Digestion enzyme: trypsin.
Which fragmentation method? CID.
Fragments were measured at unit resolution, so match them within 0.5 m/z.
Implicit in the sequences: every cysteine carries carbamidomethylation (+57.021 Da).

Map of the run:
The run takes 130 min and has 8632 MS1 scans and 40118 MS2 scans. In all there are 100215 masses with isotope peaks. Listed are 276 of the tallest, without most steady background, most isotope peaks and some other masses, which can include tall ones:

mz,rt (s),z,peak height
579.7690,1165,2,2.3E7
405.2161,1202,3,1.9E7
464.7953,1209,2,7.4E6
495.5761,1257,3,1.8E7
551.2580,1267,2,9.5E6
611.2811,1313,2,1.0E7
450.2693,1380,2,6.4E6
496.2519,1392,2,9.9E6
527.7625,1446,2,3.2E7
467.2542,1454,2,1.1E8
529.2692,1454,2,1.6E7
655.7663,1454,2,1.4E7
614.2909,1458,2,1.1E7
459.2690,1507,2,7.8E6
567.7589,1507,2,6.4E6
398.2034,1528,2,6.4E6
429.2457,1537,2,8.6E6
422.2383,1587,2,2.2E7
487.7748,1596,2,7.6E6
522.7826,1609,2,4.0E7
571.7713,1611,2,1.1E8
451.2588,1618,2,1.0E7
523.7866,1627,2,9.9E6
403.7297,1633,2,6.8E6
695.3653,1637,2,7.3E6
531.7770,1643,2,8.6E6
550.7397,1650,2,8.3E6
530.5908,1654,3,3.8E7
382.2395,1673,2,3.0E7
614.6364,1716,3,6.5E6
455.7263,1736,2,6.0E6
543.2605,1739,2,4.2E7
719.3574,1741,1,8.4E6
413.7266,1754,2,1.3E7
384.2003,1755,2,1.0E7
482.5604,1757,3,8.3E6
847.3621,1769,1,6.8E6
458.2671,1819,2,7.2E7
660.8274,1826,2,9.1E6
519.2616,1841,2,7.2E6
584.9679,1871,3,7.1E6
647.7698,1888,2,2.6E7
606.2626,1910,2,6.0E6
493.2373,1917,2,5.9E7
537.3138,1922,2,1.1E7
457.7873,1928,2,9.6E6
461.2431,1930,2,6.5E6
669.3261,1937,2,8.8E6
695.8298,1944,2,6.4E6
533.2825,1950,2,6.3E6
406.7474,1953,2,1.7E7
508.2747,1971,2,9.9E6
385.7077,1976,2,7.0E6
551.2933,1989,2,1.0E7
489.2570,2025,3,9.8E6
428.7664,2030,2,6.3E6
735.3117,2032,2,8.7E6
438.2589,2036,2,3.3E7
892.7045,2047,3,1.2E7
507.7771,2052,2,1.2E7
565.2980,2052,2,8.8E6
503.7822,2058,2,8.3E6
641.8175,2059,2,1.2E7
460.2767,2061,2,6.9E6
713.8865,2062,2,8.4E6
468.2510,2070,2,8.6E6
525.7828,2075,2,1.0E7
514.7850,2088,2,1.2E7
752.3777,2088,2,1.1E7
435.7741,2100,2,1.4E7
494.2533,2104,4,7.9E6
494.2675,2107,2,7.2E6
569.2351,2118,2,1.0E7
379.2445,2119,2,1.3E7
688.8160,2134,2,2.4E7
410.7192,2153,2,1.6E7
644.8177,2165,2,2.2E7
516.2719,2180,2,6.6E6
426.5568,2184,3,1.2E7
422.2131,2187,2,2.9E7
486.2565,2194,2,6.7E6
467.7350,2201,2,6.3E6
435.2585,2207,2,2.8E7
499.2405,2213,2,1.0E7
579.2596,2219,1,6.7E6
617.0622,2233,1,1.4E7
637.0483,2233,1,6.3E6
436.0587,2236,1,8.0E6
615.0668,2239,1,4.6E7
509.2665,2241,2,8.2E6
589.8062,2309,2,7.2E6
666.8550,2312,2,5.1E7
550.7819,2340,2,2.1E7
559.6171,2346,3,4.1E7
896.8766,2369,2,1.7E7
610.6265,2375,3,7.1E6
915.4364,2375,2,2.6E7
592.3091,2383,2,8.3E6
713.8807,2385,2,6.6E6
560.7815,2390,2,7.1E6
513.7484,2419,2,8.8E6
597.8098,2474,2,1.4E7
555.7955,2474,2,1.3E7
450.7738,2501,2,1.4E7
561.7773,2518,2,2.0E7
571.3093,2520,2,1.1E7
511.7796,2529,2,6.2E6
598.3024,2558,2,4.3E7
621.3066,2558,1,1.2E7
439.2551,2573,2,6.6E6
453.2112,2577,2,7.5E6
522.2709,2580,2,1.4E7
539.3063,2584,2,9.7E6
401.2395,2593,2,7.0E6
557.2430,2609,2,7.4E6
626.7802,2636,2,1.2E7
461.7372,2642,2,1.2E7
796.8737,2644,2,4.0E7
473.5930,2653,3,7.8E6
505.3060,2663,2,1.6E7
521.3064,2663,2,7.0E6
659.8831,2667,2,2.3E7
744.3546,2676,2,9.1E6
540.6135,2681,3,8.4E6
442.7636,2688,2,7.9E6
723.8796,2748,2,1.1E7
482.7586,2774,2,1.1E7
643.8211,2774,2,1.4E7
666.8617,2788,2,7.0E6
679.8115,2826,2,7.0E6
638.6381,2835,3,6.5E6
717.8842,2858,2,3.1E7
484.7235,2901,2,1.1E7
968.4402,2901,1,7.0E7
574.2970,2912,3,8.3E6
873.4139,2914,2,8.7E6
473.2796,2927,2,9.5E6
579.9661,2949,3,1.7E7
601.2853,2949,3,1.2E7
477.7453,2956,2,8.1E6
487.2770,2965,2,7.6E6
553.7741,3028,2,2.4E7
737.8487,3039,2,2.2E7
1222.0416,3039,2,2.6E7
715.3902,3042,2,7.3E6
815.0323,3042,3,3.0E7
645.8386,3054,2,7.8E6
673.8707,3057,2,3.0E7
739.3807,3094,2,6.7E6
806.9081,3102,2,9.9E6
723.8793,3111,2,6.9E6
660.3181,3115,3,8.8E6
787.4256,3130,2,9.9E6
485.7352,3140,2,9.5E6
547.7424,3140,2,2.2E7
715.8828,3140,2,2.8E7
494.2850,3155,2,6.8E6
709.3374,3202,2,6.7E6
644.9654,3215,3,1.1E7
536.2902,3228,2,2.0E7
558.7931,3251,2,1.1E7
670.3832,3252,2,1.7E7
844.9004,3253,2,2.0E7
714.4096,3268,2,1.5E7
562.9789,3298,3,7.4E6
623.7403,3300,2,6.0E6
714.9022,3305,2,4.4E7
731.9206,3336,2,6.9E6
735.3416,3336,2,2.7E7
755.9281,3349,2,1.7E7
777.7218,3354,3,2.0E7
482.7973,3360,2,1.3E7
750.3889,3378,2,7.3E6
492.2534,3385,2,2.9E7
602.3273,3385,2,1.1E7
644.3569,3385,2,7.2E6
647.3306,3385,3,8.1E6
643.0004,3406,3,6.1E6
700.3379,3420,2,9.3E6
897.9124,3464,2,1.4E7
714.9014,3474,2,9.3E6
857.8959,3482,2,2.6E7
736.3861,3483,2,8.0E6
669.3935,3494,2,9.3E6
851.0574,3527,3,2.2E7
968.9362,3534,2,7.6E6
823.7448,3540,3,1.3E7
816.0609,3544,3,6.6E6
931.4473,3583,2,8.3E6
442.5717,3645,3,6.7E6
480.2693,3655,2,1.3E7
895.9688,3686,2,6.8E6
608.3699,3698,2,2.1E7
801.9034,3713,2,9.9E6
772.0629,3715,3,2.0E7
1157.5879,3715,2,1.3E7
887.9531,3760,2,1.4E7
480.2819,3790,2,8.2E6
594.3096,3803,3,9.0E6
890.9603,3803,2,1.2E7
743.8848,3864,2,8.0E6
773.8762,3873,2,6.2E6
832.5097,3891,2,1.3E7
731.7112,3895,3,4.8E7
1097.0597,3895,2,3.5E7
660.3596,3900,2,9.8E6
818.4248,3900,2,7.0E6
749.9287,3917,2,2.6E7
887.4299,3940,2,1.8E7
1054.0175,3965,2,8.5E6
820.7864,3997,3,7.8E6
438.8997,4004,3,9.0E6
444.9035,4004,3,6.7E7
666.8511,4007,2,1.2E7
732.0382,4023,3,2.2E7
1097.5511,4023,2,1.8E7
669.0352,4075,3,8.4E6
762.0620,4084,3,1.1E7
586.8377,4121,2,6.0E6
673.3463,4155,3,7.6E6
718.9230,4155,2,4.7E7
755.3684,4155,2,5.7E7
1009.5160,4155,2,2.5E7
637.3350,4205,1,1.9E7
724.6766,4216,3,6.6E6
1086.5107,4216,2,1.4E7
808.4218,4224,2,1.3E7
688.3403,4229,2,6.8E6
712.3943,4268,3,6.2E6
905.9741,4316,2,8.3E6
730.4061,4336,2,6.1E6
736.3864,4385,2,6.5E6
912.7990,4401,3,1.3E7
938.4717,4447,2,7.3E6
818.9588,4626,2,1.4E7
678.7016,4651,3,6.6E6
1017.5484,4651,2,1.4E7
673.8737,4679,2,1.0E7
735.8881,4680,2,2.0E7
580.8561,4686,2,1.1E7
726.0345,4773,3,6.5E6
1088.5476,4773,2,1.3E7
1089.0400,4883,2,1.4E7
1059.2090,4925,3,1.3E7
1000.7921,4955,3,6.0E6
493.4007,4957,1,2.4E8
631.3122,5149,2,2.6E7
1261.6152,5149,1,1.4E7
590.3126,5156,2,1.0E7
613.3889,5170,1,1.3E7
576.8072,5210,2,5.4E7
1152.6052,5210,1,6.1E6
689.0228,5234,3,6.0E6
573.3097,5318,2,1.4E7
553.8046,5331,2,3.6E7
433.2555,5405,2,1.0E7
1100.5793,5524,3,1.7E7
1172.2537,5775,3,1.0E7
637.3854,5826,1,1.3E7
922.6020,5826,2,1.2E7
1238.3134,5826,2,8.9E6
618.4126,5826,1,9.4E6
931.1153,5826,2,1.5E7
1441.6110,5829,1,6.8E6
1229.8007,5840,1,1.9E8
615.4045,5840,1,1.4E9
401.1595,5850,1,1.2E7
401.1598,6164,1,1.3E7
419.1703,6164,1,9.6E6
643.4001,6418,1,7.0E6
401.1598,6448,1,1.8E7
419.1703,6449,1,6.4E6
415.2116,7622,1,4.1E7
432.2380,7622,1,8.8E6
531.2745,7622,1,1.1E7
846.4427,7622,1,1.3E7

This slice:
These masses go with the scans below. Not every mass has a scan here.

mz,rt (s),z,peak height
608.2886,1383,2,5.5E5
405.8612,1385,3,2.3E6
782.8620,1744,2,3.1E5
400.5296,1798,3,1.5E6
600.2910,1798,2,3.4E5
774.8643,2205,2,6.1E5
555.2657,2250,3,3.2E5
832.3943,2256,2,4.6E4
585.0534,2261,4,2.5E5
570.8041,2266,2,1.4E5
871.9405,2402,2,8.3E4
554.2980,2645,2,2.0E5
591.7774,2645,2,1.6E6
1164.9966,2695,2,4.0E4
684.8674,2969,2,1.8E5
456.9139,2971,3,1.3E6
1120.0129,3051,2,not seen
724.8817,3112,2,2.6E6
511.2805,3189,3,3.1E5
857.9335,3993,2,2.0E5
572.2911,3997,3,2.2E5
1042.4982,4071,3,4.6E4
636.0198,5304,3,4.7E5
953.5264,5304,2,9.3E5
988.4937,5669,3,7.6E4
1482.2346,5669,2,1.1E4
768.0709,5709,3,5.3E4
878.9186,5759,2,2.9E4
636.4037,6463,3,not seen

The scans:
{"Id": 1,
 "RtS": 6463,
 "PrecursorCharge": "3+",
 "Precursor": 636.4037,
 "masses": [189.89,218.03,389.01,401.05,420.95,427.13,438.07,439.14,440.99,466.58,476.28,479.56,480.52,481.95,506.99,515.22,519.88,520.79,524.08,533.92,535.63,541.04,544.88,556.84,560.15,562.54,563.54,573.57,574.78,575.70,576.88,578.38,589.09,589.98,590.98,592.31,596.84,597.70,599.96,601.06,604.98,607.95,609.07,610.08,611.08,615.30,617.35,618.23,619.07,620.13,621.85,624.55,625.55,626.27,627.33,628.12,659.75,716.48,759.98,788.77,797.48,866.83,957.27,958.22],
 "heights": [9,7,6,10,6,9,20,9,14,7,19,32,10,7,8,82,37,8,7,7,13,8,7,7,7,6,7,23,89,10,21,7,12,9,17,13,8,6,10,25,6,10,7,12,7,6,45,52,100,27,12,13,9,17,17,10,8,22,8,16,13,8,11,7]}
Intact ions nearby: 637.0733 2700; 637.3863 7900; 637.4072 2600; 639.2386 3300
Best candidate: ISIPLILSLPATVLSLTR - highly likely
Matched peaks: 476.28 y4 | 479.56 y9 2+ | 515.22 b10-H2O 2+ | 560.15 b11 2+ | 716.48 b14 2+ | 759.98 b15 2+ | 797.48 y15 2+

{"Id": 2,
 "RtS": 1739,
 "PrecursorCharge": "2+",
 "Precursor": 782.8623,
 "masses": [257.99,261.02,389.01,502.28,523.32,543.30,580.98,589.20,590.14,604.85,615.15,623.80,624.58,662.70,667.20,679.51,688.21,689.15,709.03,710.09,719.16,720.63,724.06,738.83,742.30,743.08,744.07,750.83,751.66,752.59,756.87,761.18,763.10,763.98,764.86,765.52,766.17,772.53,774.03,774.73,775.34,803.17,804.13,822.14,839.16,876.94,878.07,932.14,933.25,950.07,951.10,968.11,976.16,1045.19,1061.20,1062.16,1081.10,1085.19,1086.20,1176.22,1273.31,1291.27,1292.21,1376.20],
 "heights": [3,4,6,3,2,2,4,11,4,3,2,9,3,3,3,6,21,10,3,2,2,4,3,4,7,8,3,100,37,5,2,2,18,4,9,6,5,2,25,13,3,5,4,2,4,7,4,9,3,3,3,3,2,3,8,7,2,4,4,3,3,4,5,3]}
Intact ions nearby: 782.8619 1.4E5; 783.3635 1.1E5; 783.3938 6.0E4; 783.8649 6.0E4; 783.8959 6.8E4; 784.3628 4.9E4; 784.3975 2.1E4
Best candidate: (ac)-M(ox)EGKEEDVSLGANK - almost certain
Matched peaks: 261.02 y2 | 389.01 y4 | 589.20 y6 | 590.14 y6 isotope | 623.80 y12 2+ | 688.21 y7 | 689.15 y7 isotope | 774.73 prec-NH3 2+ | 803.17 y8 | 932.14 y9 | 933.25 y9 isotope | 976.16 b8 | 1045.19 b9-H2O | 1061.20 y10 | 1062.16 y10 isotope | 1176.22 b10

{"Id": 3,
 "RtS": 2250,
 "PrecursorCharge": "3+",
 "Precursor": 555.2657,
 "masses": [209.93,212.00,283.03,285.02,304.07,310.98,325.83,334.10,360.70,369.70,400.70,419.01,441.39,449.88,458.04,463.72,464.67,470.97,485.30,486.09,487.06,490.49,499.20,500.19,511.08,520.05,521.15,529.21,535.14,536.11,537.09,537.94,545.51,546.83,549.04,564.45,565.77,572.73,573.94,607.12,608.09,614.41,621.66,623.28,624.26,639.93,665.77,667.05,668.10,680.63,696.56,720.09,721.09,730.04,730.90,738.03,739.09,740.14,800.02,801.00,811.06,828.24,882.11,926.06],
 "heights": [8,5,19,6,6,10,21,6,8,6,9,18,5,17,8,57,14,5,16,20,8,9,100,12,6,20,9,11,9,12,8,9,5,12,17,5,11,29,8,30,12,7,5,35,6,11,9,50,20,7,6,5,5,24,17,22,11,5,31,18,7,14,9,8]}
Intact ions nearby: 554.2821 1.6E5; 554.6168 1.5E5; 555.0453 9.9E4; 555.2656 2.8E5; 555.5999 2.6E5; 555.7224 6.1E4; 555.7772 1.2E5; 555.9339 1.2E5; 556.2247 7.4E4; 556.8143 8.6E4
Best candidate: GAHQGGVYGVAFTDER - highly likely
Matched peaks: 209.93 y3 2+ | 334.10 y5 2+ | 369.70 y6 2+ | 419.01 y3 | 463.72 b10 2+ | 499.20 b11 2+ | 520.05 y4 | 521.15 y4 isotope | 529.21 y9 2+ | 572.73 b12 2+ | 607.12 b7 or y11 2+ | 623.28 b13 2+ | 667.05 y5 | 668.10 y5 isotope | 680.63 b14 2+ | 720.09 y6-H2O | 721.09 y6-NH3

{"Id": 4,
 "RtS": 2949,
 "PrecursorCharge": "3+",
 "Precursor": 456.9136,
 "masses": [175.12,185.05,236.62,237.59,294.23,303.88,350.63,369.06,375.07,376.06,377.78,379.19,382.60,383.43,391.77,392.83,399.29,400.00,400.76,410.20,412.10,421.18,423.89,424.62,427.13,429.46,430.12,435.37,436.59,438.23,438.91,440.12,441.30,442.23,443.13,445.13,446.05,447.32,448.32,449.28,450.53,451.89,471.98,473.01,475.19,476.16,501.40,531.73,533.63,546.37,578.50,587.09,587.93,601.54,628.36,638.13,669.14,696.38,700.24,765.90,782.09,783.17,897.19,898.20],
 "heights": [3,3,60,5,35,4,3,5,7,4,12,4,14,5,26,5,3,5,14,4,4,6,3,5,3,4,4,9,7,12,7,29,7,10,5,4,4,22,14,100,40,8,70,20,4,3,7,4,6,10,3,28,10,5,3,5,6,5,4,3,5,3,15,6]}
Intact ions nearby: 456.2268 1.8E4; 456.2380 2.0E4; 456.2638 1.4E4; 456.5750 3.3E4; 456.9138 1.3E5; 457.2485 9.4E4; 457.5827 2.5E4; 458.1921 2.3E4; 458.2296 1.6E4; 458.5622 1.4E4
Best candidate: AVHLFTLDPAER - almost certain
Matched peaks: 236.62 y4 2+ | 294.23 y5 2+ | 303.88 y2 | 350.63 y6 2+ | 375.07 y3 | 382.60 b7-H2O 2+ | 391.77 b7 2+ | 421.18 b4 | 440.12 b8-H2O 2+ | 449.28 b8 2+ | 450.53 prec-H2O 3+ | 471.98 y4 | 473.01 y4 isotope | 587.09 y5 | 587.93 y5 isotope | 669.14 b6 | 700.24 y6 | 897.19 b8 | 898.20 b8 isotope

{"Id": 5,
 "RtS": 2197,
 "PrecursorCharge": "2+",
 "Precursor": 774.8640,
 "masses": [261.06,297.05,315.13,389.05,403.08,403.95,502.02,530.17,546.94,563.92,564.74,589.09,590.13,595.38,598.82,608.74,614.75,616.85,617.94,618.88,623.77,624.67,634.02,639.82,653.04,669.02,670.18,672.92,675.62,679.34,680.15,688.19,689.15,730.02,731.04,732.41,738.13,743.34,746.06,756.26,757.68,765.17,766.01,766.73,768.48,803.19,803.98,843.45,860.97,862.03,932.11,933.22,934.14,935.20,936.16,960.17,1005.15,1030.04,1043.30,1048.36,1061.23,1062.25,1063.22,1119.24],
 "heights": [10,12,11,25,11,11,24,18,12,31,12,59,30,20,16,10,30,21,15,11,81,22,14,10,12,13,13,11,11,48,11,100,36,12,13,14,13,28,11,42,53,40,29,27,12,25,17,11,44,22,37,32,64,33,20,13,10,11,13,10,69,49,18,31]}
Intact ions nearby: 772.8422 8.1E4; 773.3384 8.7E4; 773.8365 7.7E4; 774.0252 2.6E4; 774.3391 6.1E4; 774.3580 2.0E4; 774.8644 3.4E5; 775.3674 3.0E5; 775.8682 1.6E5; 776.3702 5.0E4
Against scan 2, this peptide measures about 16.00 Da lighter. The peaks in common include that scan's y2, y4, y6, y7, y8, y9, y10 and y12 2+. Shifted by that mass: that scan's b8 to 960.17.
Best candidate: (ac)-MEGKEEDVSLGANK - almost certain
Matched peaks: 261.06 y2 | 389.05 y4 | 502.02 y5 | 589.09 y6 | 590.13 y6 isotope | 623.77 y12 2+ | 670.18 y7-H2O | 688.19 y7 | 689.15 y7 isotope | 746.06 b6 | 803.19 y8 | 860.97 b7 | 862.03 b7 isotope | 932.11 y9 | 960.17 b8 | 1043.30 y10-H2O | 1061.23 y10 | 1062.25 y10 isotope

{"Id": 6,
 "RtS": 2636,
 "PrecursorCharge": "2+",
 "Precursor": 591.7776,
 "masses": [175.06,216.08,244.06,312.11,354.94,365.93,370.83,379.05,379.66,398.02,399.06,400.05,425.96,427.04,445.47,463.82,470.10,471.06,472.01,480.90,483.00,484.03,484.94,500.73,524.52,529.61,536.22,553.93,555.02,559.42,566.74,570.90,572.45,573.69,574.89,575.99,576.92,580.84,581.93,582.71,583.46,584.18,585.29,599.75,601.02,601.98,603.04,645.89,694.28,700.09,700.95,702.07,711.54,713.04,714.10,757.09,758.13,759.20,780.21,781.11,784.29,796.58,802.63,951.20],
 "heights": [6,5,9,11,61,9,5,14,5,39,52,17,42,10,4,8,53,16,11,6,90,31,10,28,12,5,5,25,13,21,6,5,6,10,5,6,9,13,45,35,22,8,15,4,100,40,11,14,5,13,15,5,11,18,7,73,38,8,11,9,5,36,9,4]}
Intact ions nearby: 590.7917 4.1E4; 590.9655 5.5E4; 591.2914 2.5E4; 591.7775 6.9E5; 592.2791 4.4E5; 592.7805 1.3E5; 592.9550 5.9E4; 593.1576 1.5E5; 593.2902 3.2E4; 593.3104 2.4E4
Best candidate: (pyro)-QAGWGVMASHR - almost certain
Matched peaks: 175.06 y1 | 312.11 y2 | 379.05 y7 2+ | 398.02 a4 | 399.06 y3 | 400.05 y3 isotope | 425.96 b4 | 427.04 b4 isotope | 470.10 y4 | 471.06 y4 isotope | 483.00 b5 | 484.03 b5 isotope | 500.73 y9 2+ | 536.22 y10 2+ | 581.93 b6 | 601.02 y5 | 601.98 y5 isotope | 700.09 y6 | 713.04 b7 | 714.10 b7 isotope | 757.09 y7 | 758.13 y7 isotope | 784.29 b8

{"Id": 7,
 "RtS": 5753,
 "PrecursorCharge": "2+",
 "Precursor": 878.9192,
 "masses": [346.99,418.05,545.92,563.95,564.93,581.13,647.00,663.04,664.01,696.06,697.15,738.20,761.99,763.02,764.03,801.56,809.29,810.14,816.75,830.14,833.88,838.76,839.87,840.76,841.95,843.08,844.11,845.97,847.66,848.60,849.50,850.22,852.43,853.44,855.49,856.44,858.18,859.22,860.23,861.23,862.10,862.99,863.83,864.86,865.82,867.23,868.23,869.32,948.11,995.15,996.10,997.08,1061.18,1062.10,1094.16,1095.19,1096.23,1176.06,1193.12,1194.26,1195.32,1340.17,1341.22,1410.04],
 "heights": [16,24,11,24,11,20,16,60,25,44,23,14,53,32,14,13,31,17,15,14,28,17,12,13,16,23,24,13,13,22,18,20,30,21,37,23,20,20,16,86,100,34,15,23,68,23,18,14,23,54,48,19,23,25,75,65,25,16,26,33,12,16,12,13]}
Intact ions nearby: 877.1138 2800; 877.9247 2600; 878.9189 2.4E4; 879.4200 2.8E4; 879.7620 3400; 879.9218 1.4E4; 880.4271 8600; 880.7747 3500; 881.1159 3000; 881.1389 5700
Best candidate: DDADFVVDALDYALSK - almost certain
Matched peaks: 346.99 y3 | 418.05 y4 | 545.92 b5-H2O | 563.95 b5 | 564.93 b5 isotope | 581.13 y5 | 663.04 b6 | 664.01 b6 isotope | 696.06 y6 | 697.15 y6 isotope | 761.99 b7 | 763.02 b7 isotope | 809.29 y7 | 810.14 y7 isotope | 948.11 b9 | 995.15 y9 | 1061.18 b10 | 1094.16 y10 | 1095.19 y10 isotope

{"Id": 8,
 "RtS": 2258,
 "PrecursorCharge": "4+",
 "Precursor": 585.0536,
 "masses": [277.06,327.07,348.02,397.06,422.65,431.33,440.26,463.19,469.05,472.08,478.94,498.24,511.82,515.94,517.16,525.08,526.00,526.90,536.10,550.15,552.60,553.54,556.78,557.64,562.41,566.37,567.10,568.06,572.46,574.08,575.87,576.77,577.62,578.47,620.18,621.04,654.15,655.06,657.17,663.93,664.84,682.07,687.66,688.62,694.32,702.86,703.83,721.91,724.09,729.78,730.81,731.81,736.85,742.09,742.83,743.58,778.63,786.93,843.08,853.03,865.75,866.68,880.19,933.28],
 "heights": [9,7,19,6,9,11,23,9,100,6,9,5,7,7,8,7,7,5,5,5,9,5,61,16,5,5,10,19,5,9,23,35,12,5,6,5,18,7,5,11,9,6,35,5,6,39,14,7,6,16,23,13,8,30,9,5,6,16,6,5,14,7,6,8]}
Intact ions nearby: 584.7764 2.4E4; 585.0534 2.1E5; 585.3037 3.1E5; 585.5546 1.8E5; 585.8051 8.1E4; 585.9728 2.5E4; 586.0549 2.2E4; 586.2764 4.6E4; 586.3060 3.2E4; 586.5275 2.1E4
Best candidate: (ac)-AYAMKPTKPGLEEPQEQIHK - almost certain
Matched peaks: 277.06 b2 | 348.02 b3 | 397.06 y3 | 440.26 y7 2+ | 469.05 y12 3+ | 478.94 b4 | 525.08 y4 | 654.15 y5 or y11 2+ | 663.93 y17 3+ | 687.66 y18 3+ | 702.86 y12 2+ | 729.78 b13 2+ | 742.09 y19 3+ | 865.75 y15 2+ | 933.28 b8

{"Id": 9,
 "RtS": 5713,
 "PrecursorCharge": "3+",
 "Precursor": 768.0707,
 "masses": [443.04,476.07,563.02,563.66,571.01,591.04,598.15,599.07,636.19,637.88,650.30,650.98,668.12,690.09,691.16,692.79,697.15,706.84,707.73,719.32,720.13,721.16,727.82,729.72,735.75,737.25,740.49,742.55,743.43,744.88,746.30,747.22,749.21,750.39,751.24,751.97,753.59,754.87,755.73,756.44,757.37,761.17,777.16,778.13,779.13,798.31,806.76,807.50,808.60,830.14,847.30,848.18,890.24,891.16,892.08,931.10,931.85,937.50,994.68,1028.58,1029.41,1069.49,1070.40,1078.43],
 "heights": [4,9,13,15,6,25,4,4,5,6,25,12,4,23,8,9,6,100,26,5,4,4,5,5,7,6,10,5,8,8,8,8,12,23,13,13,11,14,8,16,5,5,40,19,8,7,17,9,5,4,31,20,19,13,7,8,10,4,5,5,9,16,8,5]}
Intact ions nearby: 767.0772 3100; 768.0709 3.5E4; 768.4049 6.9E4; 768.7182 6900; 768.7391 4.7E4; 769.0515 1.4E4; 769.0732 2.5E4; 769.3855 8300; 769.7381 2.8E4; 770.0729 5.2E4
Best candidate: INAINAASEAACLILSVDETVK - highly likely
Matched peaks: 476.07 y4 | 591.04 y5 | 650.30 b13 2+ or b7-H2O | 668.12 b7 | 690.09 y6 | 691.16 y6 isotope | 706.84 b14 2+ | 737.25 b8-H2O | 777.16 y7 | 778.13 y7 isotope | 806.76 b16 2+ | 847.30 b17-H2O 2+ | 890.24 y8 | 891.16 y8 isotope | 1069.49 b21-H2O 2+ | 1078.43 b21 2+

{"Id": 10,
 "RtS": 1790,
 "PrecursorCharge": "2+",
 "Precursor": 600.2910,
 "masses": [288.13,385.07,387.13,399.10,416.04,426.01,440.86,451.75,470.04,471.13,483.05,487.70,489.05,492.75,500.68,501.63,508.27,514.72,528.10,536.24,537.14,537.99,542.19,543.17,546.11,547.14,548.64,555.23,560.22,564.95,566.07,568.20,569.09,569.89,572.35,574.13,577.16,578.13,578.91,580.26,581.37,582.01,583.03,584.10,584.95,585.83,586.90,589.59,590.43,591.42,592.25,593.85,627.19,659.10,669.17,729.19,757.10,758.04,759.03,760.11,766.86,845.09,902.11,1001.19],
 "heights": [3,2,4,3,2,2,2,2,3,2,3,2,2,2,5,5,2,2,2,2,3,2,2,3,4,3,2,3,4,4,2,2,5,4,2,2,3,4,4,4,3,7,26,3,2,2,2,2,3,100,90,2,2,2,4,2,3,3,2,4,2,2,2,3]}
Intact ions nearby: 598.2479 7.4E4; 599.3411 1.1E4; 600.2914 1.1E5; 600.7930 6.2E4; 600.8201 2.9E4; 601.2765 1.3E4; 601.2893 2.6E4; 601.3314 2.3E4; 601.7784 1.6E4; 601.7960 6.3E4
Relative to scan 6, the neutral mass is about 17.03 Da heavier. The peaks in common include scan 6's y3, y4 and y7.
Best candidate: QAGWGVMASHR - almost certain
Matched peaks: 399.10 y3 | 426.01 b4-NH3 | 470.04 y4 | 483.05 b5-NH3 | 583.03 y5-H2O | 591.42 prec-H2O 2+ | 757.10 y7

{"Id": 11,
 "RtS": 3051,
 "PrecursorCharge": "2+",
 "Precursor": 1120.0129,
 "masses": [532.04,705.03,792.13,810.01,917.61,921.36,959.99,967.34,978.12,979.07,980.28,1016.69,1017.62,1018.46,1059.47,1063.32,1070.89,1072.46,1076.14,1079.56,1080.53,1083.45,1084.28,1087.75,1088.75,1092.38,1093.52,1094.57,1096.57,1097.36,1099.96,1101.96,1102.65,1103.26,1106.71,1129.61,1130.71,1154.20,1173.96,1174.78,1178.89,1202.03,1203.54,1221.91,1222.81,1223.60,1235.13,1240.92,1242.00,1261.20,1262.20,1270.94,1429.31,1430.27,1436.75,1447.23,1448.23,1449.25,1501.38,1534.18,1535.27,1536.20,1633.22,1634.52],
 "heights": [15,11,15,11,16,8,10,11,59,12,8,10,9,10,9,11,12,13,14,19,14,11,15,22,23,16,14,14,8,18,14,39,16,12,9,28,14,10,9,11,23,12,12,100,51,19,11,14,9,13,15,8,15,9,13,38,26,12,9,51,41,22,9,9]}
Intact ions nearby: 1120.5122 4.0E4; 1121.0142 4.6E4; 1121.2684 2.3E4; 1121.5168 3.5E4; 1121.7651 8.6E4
Best candidate: LYISEVSPDQEPAYDGADNR - highly likely
Matched peaks: 532.04 y5 | 705.03 b6 | 792.13 b7 | 810.01 y7 | 978.12 y9 | 979.07 y9 isotope | 1063.32 y19 2+ | 1235.13 y11 | 1261.20 b11 | 1429.31 b13 or y13-H2O | 1447.23 y13 | 1448.23 y13 isotope | 1534.18 y14 | 1535.27 y14 isotope | 1633.22 y15

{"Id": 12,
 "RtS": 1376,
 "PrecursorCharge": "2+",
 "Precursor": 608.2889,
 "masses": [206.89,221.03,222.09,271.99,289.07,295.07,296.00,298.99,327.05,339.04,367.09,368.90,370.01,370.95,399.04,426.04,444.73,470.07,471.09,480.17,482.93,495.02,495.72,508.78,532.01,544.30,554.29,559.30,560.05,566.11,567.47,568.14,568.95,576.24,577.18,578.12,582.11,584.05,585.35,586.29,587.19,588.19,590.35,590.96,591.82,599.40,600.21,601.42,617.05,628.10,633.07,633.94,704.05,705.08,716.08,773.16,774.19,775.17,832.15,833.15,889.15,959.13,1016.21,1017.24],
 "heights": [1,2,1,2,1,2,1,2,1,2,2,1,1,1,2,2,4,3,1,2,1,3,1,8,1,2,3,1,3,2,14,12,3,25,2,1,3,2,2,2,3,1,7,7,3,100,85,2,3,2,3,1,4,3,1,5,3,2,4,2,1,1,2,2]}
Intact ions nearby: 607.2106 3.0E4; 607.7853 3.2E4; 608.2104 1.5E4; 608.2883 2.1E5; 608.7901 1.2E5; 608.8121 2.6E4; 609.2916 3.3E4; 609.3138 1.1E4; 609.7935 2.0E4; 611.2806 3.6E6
Best candidate: QAGWGVM(ox)ASHR - almost certain
Matched peaks: 426.04 b4-NH3 | 470.07 y4 | 508.78 y9 2+ | 582.11 b6-NH3 | 599.40 prec-H2O 2+ | 617.05 y5 | 773.16 y7 | 774.19 y7 isotope

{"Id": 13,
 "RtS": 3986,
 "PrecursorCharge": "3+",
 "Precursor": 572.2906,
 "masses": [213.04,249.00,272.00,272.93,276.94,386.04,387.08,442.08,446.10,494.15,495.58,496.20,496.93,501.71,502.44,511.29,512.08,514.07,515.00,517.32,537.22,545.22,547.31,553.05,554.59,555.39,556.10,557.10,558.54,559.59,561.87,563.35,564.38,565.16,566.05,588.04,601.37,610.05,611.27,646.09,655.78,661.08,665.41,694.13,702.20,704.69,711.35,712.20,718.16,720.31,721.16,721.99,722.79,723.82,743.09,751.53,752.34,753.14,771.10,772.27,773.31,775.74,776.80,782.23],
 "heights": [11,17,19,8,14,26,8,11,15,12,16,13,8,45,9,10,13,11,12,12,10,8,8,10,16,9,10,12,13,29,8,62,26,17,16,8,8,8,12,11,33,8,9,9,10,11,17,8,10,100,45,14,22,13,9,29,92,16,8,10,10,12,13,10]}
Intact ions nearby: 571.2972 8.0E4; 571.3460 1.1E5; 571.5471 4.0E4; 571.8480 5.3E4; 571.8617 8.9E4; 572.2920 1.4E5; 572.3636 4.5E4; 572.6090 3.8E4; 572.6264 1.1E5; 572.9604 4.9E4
Best candidate: VLPALAGAMDDFQNPR - almost certain
Matched peaks: 213.04 b2 | 272.00 y2 | 386.04 y3 | 387.08 y3 isotope | 494.15 b5 | 514.07 y4 | 601.37 b12 2+ | 611.27 y11 2+ | 661.08 y5 | 665.41 b13 2+ | 752.34 y14 2+

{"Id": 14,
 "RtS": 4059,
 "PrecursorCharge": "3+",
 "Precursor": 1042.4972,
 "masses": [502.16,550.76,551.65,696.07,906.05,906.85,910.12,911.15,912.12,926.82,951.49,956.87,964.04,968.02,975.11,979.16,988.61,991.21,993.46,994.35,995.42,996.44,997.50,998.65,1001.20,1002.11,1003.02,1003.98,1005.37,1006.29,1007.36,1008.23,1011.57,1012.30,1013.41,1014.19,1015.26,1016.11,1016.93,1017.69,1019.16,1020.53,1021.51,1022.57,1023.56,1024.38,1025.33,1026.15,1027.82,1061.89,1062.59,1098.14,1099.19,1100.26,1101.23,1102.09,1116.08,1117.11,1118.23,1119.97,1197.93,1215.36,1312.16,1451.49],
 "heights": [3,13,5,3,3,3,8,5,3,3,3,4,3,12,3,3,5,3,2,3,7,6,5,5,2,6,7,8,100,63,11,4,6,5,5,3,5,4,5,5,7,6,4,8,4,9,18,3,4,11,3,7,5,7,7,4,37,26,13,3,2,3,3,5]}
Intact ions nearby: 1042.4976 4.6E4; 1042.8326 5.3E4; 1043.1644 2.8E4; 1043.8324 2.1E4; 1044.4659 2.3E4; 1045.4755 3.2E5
Best candidate: not identified

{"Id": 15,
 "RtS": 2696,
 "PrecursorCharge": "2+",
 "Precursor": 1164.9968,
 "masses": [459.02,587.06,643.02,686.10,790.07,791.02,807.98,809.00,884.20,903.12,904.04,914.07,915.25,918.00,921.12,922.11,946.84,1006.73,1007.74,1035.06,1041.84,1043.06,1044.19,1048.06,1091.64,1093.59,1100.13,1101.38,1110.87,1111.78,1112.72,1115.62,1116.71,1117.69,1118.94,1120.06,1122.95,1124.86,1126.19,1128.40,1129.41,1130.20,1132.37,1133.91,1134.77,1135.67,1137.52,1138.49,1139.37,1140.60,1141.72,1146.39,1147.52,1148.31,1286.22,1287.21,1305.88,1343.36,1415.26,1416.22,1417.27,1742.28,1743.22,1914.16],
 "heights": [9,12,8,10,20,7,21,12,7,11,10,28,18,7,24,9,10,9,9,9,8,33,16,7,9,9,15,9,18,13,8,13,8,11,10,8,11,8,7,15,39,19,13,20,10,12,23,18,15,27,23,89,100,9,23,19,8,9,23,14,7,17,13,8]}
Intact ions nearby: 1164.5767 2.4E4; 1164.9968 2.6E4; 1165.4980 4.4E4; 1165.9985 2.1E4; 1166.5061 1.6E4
Best candidate: none found

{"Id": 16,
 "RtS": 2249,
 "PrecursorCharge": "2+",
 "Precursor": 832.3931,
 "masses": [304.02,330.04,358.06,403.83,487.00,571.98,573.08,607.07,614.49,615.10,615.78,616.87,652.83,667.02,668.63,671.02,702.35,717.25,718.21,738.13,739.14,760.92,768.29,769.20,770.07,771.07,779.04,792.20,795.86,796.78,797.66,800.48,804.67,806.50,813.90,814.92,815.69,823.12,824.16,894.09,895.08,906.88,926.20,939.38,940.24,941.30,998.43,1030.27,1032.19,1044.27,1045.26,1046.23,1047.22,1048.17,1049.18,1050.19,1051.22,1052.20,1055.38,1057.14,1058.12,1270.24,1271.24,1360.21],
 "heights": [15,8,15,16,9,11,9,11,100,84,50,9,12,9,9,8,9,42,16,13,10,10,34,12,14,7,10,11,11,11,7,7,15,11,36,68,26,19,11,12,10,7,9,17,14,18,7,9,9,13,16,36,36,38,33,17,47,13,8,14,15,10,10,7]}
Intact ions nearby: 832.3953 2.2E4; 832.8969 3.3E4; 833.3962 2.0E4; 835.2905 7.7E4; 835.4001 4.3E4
Best candidate: GAHQGGVYGVAFTDER - almost certain
Matched peaks: 304.02 y2 | 607.07 b7 or y11 2+ | 738.13 y6 | 768.29 y14 2+

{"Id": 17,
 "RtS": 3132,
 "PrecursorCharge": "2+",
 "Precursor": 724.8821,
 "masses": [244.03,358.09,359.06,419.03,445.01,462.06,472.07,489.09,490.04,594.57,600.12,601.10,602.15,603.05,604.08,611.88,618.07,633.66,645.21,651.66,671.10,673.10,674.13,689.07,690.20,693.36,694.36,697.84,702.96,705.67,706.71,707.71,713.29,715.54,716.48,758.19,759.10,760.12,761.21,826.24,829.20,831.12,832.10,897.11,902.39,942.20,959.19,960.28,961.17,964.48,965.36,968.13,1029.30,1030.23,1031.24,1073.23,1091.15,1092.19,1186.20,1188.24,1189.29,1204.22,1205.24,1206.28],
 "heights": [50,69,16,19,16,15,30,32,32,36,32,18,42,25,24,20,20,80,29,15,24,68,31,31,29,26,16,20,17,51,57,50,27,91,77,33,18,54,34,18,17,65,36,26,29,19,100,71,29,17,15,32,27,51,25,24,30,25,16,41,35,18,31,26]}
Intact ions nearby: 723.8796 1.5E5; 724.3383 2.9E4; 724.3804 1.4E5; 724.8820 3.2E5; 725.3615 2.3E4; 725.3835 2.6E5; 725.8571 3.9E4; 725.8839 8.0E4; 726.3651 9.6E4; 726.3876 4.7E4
Best candidate: FIGTAGAASALMNPK - almost certain
Matched peaks: 244.03 y2 | 358.09 y3 | 359.06 y3 isotope | 419.03 b4 | 462.06 a5 | 472.07 b5-H2O or y4-NH3 | 489.09 y4 | 594.57 y13 2+ | 600.12 b7-H2O | 602.15 y5 | 618.07 b7 | 671.10 b8-H2O | 673.10 y6 | 674.13 y6 isotope | 689.07 b8 | 715.54 prec-H2O 2+ | 758.19 b9-H2O | 759.10 b9-H2O isotope | 760.12 y7 | 761.21 y7 isotope | 829.20 b10-H2O | 831.12 y8 | 832.10 y8 isotope | 902.39 y9 | 942.20 b11-H2O or y10-NH3 | 959.19 y10 | 1030.23 y11 | 1031.24 y11 isotope | 1073.23 b12-H2O | 1091.15 b12 | 1092.19 b12 isotope | 1188.24 y13 | 1189.29 y13 isotope | 1205.24 b13 | 1206.28 b13 isotope

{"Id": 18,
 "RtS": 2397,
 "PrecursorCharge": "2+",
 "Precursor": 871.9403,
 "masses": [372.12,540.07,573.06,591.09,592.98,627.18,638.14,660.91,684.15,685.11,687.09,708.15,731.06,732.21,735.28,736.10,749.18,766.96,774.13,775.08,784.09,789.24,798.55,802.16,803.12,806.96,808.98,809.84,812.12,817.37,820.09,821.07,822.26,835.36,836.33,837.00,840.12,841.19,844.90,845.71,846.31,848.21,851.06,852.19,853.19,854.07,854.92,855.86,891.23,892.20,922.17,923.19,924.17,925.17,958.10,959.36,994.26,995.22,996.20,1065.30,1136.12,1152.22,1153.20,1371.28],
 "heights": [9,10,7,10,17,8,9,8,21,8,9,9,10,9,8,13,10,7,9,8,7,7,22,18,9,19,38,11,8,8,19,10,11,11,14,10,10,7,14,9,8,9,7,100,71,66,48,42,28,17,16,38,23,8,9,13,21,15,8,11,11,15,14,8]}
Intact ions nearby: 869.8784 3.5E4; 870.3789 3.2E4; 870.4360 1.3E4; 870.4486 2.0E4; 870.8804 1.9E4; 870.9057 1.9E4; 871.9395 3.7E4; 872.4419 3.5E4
Best candidate: GTDFAVSAAAPQSPAPAGK - almost certain
Matched peaks: 372.12 y4 | 540.07 y6 | 573.06 b6-H2O | 591.09 b6 | 627.18 y7 | 731.06 b8-H2O | 735.28 y16 2+ | 749.18 b8 | 802.16 b9-H2O | 803.12 b9-H2O isotope | 820.09 b9 | 821.07 b9 isotope | 852.19 y9 | 891.23 b10 | 892.20 b10 isotope | 923.19 y10 | 924.17 y10 isotope | 994.26 y11 | 995.22 y11 isotope | 1065.30 y12 | 1152.22 y13 | 1371.28 b15

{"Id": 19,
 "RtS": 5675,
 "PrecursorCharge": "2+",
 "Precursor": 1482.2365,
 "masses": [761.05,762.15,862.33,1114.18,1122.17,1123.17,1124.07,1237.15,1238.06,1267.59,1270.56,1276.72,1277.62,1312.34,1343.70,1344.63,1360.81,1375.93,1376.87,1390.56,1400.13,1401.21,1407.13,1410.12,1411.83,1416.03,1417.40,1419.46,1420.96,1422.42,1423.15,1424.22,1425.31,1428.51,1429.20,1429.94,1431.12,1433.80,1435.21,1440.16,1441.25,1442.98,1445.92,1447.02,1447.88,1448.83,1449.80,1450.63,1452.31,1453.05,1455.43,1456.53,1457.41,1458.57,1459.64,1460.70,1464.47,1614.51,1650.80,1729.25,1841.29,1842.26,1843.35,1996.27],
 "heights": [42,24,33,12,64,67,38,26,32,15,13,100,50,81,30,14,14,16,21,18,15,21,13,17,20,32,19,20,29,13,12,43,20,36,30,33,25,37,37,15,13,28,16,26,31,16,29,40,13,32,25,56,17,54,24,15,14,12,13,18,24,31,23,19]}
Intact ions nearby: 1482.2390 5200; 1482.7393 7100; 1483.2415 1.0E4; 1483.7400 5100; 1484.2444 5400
Best candidate: NLLAPSTPFFFNTLYDPYTPGADFVR - highly likely
Matched peaks: 761.05 y7 | 762.15 y7 isotope | 862.33 y8 | 1122.17 y10 | 1276.72 y22 2+ | 1312.34 y23 2+ | 1450.63 b13 | 1614.51 y14

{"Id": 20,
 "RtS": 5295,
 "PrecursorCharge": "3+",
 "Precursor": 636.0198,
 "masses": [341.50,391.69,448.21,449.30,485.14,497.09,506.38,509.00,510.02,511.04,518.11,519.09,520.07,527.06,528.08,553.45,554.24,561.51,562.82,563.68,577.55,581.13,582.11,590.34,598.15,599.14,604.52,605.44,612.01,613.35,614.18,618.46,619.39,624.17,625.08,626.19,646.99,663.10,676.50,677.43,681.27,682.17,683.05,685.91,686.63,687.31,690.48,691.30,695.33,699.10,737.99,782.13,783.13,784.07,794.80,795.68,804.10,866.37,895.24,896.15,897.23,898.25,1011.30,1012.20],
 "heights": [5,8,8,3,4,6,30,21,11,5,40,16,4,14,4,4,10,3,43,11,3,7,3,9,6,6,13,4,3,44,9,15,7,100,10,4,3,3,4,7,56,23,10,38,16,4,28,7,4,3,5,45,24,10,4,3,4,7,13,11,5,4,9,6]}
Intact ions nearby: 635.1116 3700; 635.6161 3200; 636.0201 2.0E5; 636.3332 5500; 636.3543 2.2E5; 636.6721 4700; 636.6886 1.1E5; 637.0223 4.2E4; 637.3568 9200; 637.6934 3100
Best candidate: EAVNISLGNLLTYPFVR - almost certain
Matched peaks: 391.69 y6 2+ | 448.21 y7 2+ | 506.38 b10 2+ | 509.00 b5-H2O | 518.11 y4 | 519.09 y4 isotope | 527.06 b5 | 528.08 b5 isotope | 562.82 b11 2+ | 590.34 y10 2+ | 613.35 b12 2+ | 663.10 y5-H2O | 681.27 y5 | 682.17 y5 isotope | 685.91 b13-H2O 2+ | 690.48 y12 2+ | 782.13 y6 | 783.13 y6 isotope | 866.37 b16 2+ | 895.24 y7 | 1011.30 b10 | 1012.20 b10 isotope

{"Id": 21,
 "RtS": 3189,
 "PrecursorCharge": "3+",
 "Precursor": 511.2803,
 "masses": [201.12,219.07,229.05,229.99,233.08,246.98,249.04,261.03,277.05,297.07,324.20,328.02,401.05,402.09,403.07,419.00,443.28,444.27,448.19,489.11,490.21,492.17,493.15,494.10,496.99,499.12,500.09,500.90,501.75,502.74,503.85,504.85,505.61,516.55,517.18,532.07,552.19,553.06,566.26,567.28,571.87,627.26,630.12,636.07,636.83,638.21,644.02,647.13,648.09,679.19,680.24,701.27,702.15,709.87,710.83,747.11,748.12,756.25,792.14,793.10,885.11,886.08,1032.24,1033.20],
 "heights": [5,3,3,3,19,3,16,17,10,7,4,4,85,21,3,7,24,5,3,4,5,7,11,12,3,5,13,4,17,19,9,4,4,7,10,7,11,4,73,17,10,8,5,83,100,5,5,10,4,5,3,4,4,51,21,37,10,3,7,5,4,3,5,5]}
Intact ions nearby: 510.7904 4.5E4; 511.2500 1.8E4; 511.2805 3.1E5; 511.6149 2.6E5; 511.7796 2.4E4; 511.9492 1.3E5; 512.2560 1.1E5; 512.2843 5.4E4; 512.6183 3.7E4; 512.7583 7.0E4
Best candidate: IFERPLEFVPER - almost certain
Matched peaks: 233.08 a2 | 261.03 b2 | 401.05 y3 | 402.09 y3 isotope | 443.28 b7 2+ | 494.10 y8 2+ | 500.09 y4 | 500.90 y4 isotope | 517.18 b8 2+ | 566.26 b9 2+ | 571.87 y9 2+ | 636.83 y10 2+ | 647.13 y5 | 648.09 y5 isotope | 679.19 b11 2+ | 709.87 y11 2+ | 756.25 b6

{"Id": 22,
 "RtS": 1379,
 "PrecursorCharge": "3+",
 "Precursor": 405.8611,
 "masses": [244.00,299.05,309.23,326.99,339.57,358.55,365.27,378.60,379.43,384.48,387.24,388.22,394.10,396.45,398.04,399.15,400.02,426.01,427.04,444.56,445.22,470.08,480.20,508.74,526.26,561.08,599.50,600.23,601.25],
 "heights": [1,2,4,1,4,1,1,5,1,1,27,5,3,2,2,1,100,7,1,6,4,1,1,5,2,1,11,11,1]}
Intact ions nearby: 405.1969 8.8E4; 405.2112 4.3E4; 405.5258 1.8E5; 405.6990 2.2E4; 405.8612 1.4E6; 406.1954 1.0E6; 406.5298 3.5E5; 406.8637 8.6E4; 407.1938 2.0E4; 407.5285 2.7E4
Best candidate: QAGWGVM(ox)ASHR - almost certain
Matched peaks: 309.23 y5 2+ | 387.24 y7 2+ | 400.02 prec-H2O 3+ | 508.74 y9 2+ | 599.50 b6 | 600.23 y5-NH3 | 601.25 y5-NH3 isotope

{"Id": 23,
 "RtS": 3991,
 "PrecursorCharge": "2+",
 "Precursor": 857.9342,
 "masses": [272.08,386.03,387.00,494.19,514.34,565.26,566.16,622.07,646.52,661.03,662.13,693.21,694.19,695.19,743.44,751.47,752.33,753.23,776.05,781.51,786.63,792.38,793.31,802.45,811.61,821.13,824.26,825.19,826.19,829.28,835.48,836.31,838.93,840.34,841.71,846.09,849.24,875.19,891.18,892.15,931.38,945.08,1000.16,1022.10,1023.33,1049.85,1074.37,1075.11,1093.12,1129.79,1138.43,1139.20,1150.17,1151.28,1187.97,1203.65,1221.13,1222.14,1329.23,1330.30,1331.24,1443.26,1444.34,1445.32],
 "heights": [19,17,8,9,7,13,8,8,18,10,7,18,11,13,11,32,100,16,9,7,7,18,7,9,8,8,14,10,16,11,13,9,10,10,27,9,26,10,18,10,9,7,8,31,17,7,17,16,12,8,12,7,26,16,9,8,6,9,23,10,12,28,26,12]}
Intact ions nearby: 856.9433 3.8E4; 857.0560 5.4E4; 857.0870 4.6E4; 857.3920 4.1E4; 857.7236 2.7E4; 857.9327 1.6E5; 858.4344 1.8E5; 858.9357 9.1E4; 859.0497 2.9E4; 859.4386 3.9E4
The same neutral mass as scan 13, at another charge and at about the same time. The peaks in common include that scan's b5, y2, y3, y4, y5 and y14 2+.
Best candidate: VLPALAGAMDDFQNPR - almost certain
Matched peaks: 272.08 y2 | 386.03 y3 | 494.19 b5 | 514.34 y4 | 565.26 b6 | 622.07 b7 | 661.03 y5 | 693.21 b8 | 694.19 b8 isotope | 752.33 y14 2+ | 776.05 y6 | 824.26 b9 | 891.18 y7 | 892.15 y7 isotope | 1022.10 y8 | 1093.12 y9 | 1150.17 y10 | 1151.28 y10 isotope | 1221.13 y11

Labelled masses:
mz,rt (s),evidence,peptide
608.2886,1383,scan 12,QAGWGVM(ox)ASHR
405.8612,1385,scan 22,QAGWGVM(ox)ASHR
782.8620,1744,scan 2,(ac)-M(ox)EGKEEDVSLGANK
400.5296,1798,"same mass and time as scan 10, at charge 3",QAGWGVMASHR
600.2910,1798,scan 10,QAGWGVMASHR
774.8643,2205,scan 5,(ac)-MEGKEEDVSLGANK
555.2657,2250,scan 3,GAHQGGVYGVAFTDER
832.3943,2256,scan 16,GAHQGGVYGVAFTDER
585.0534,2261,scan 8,(ac)-AYAMKPTKPGLEEPQEQIHK
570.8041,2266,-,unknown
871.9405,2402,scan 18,GTDFAVSAAAPQSPAPAGK
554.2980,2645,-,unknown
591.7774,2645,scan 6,(pyro)-QAGWGVMASHR
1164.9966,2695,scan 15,unknown
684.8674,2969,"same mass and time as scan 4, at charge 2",AVHLFTLDPAER
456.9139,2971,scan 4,AVHLFTLDPAER
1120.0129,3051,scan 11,LYISEVSPDQEPAYDGADNR
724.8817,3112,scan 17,FIGTAGAASALMNPK
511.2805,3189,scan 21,IFERPLEFVPER
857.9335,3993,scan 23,VLPALAGAMDDFQNPR
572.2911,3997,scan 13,VLPALAGAMDDFQNPR
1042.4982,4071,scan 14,unknown
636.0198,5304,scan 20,EAVNISLGNLLTYPFVR
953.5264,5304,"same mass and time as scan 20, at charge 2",EAVNISLGNLLTYPFVR
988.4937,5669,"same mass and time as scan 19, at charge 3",NLLAPSTPFFFNTLYDPYTPGADFVR
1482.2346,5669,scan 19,NLLAPSTPFFFNTLYDPYTPGADFVR
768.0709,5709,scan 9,INAINAASEAACLILSVDETVK
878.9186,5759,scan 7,DDADFVVDALDYALSK
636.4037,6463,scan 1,ISIPLILSLPATVLSLTR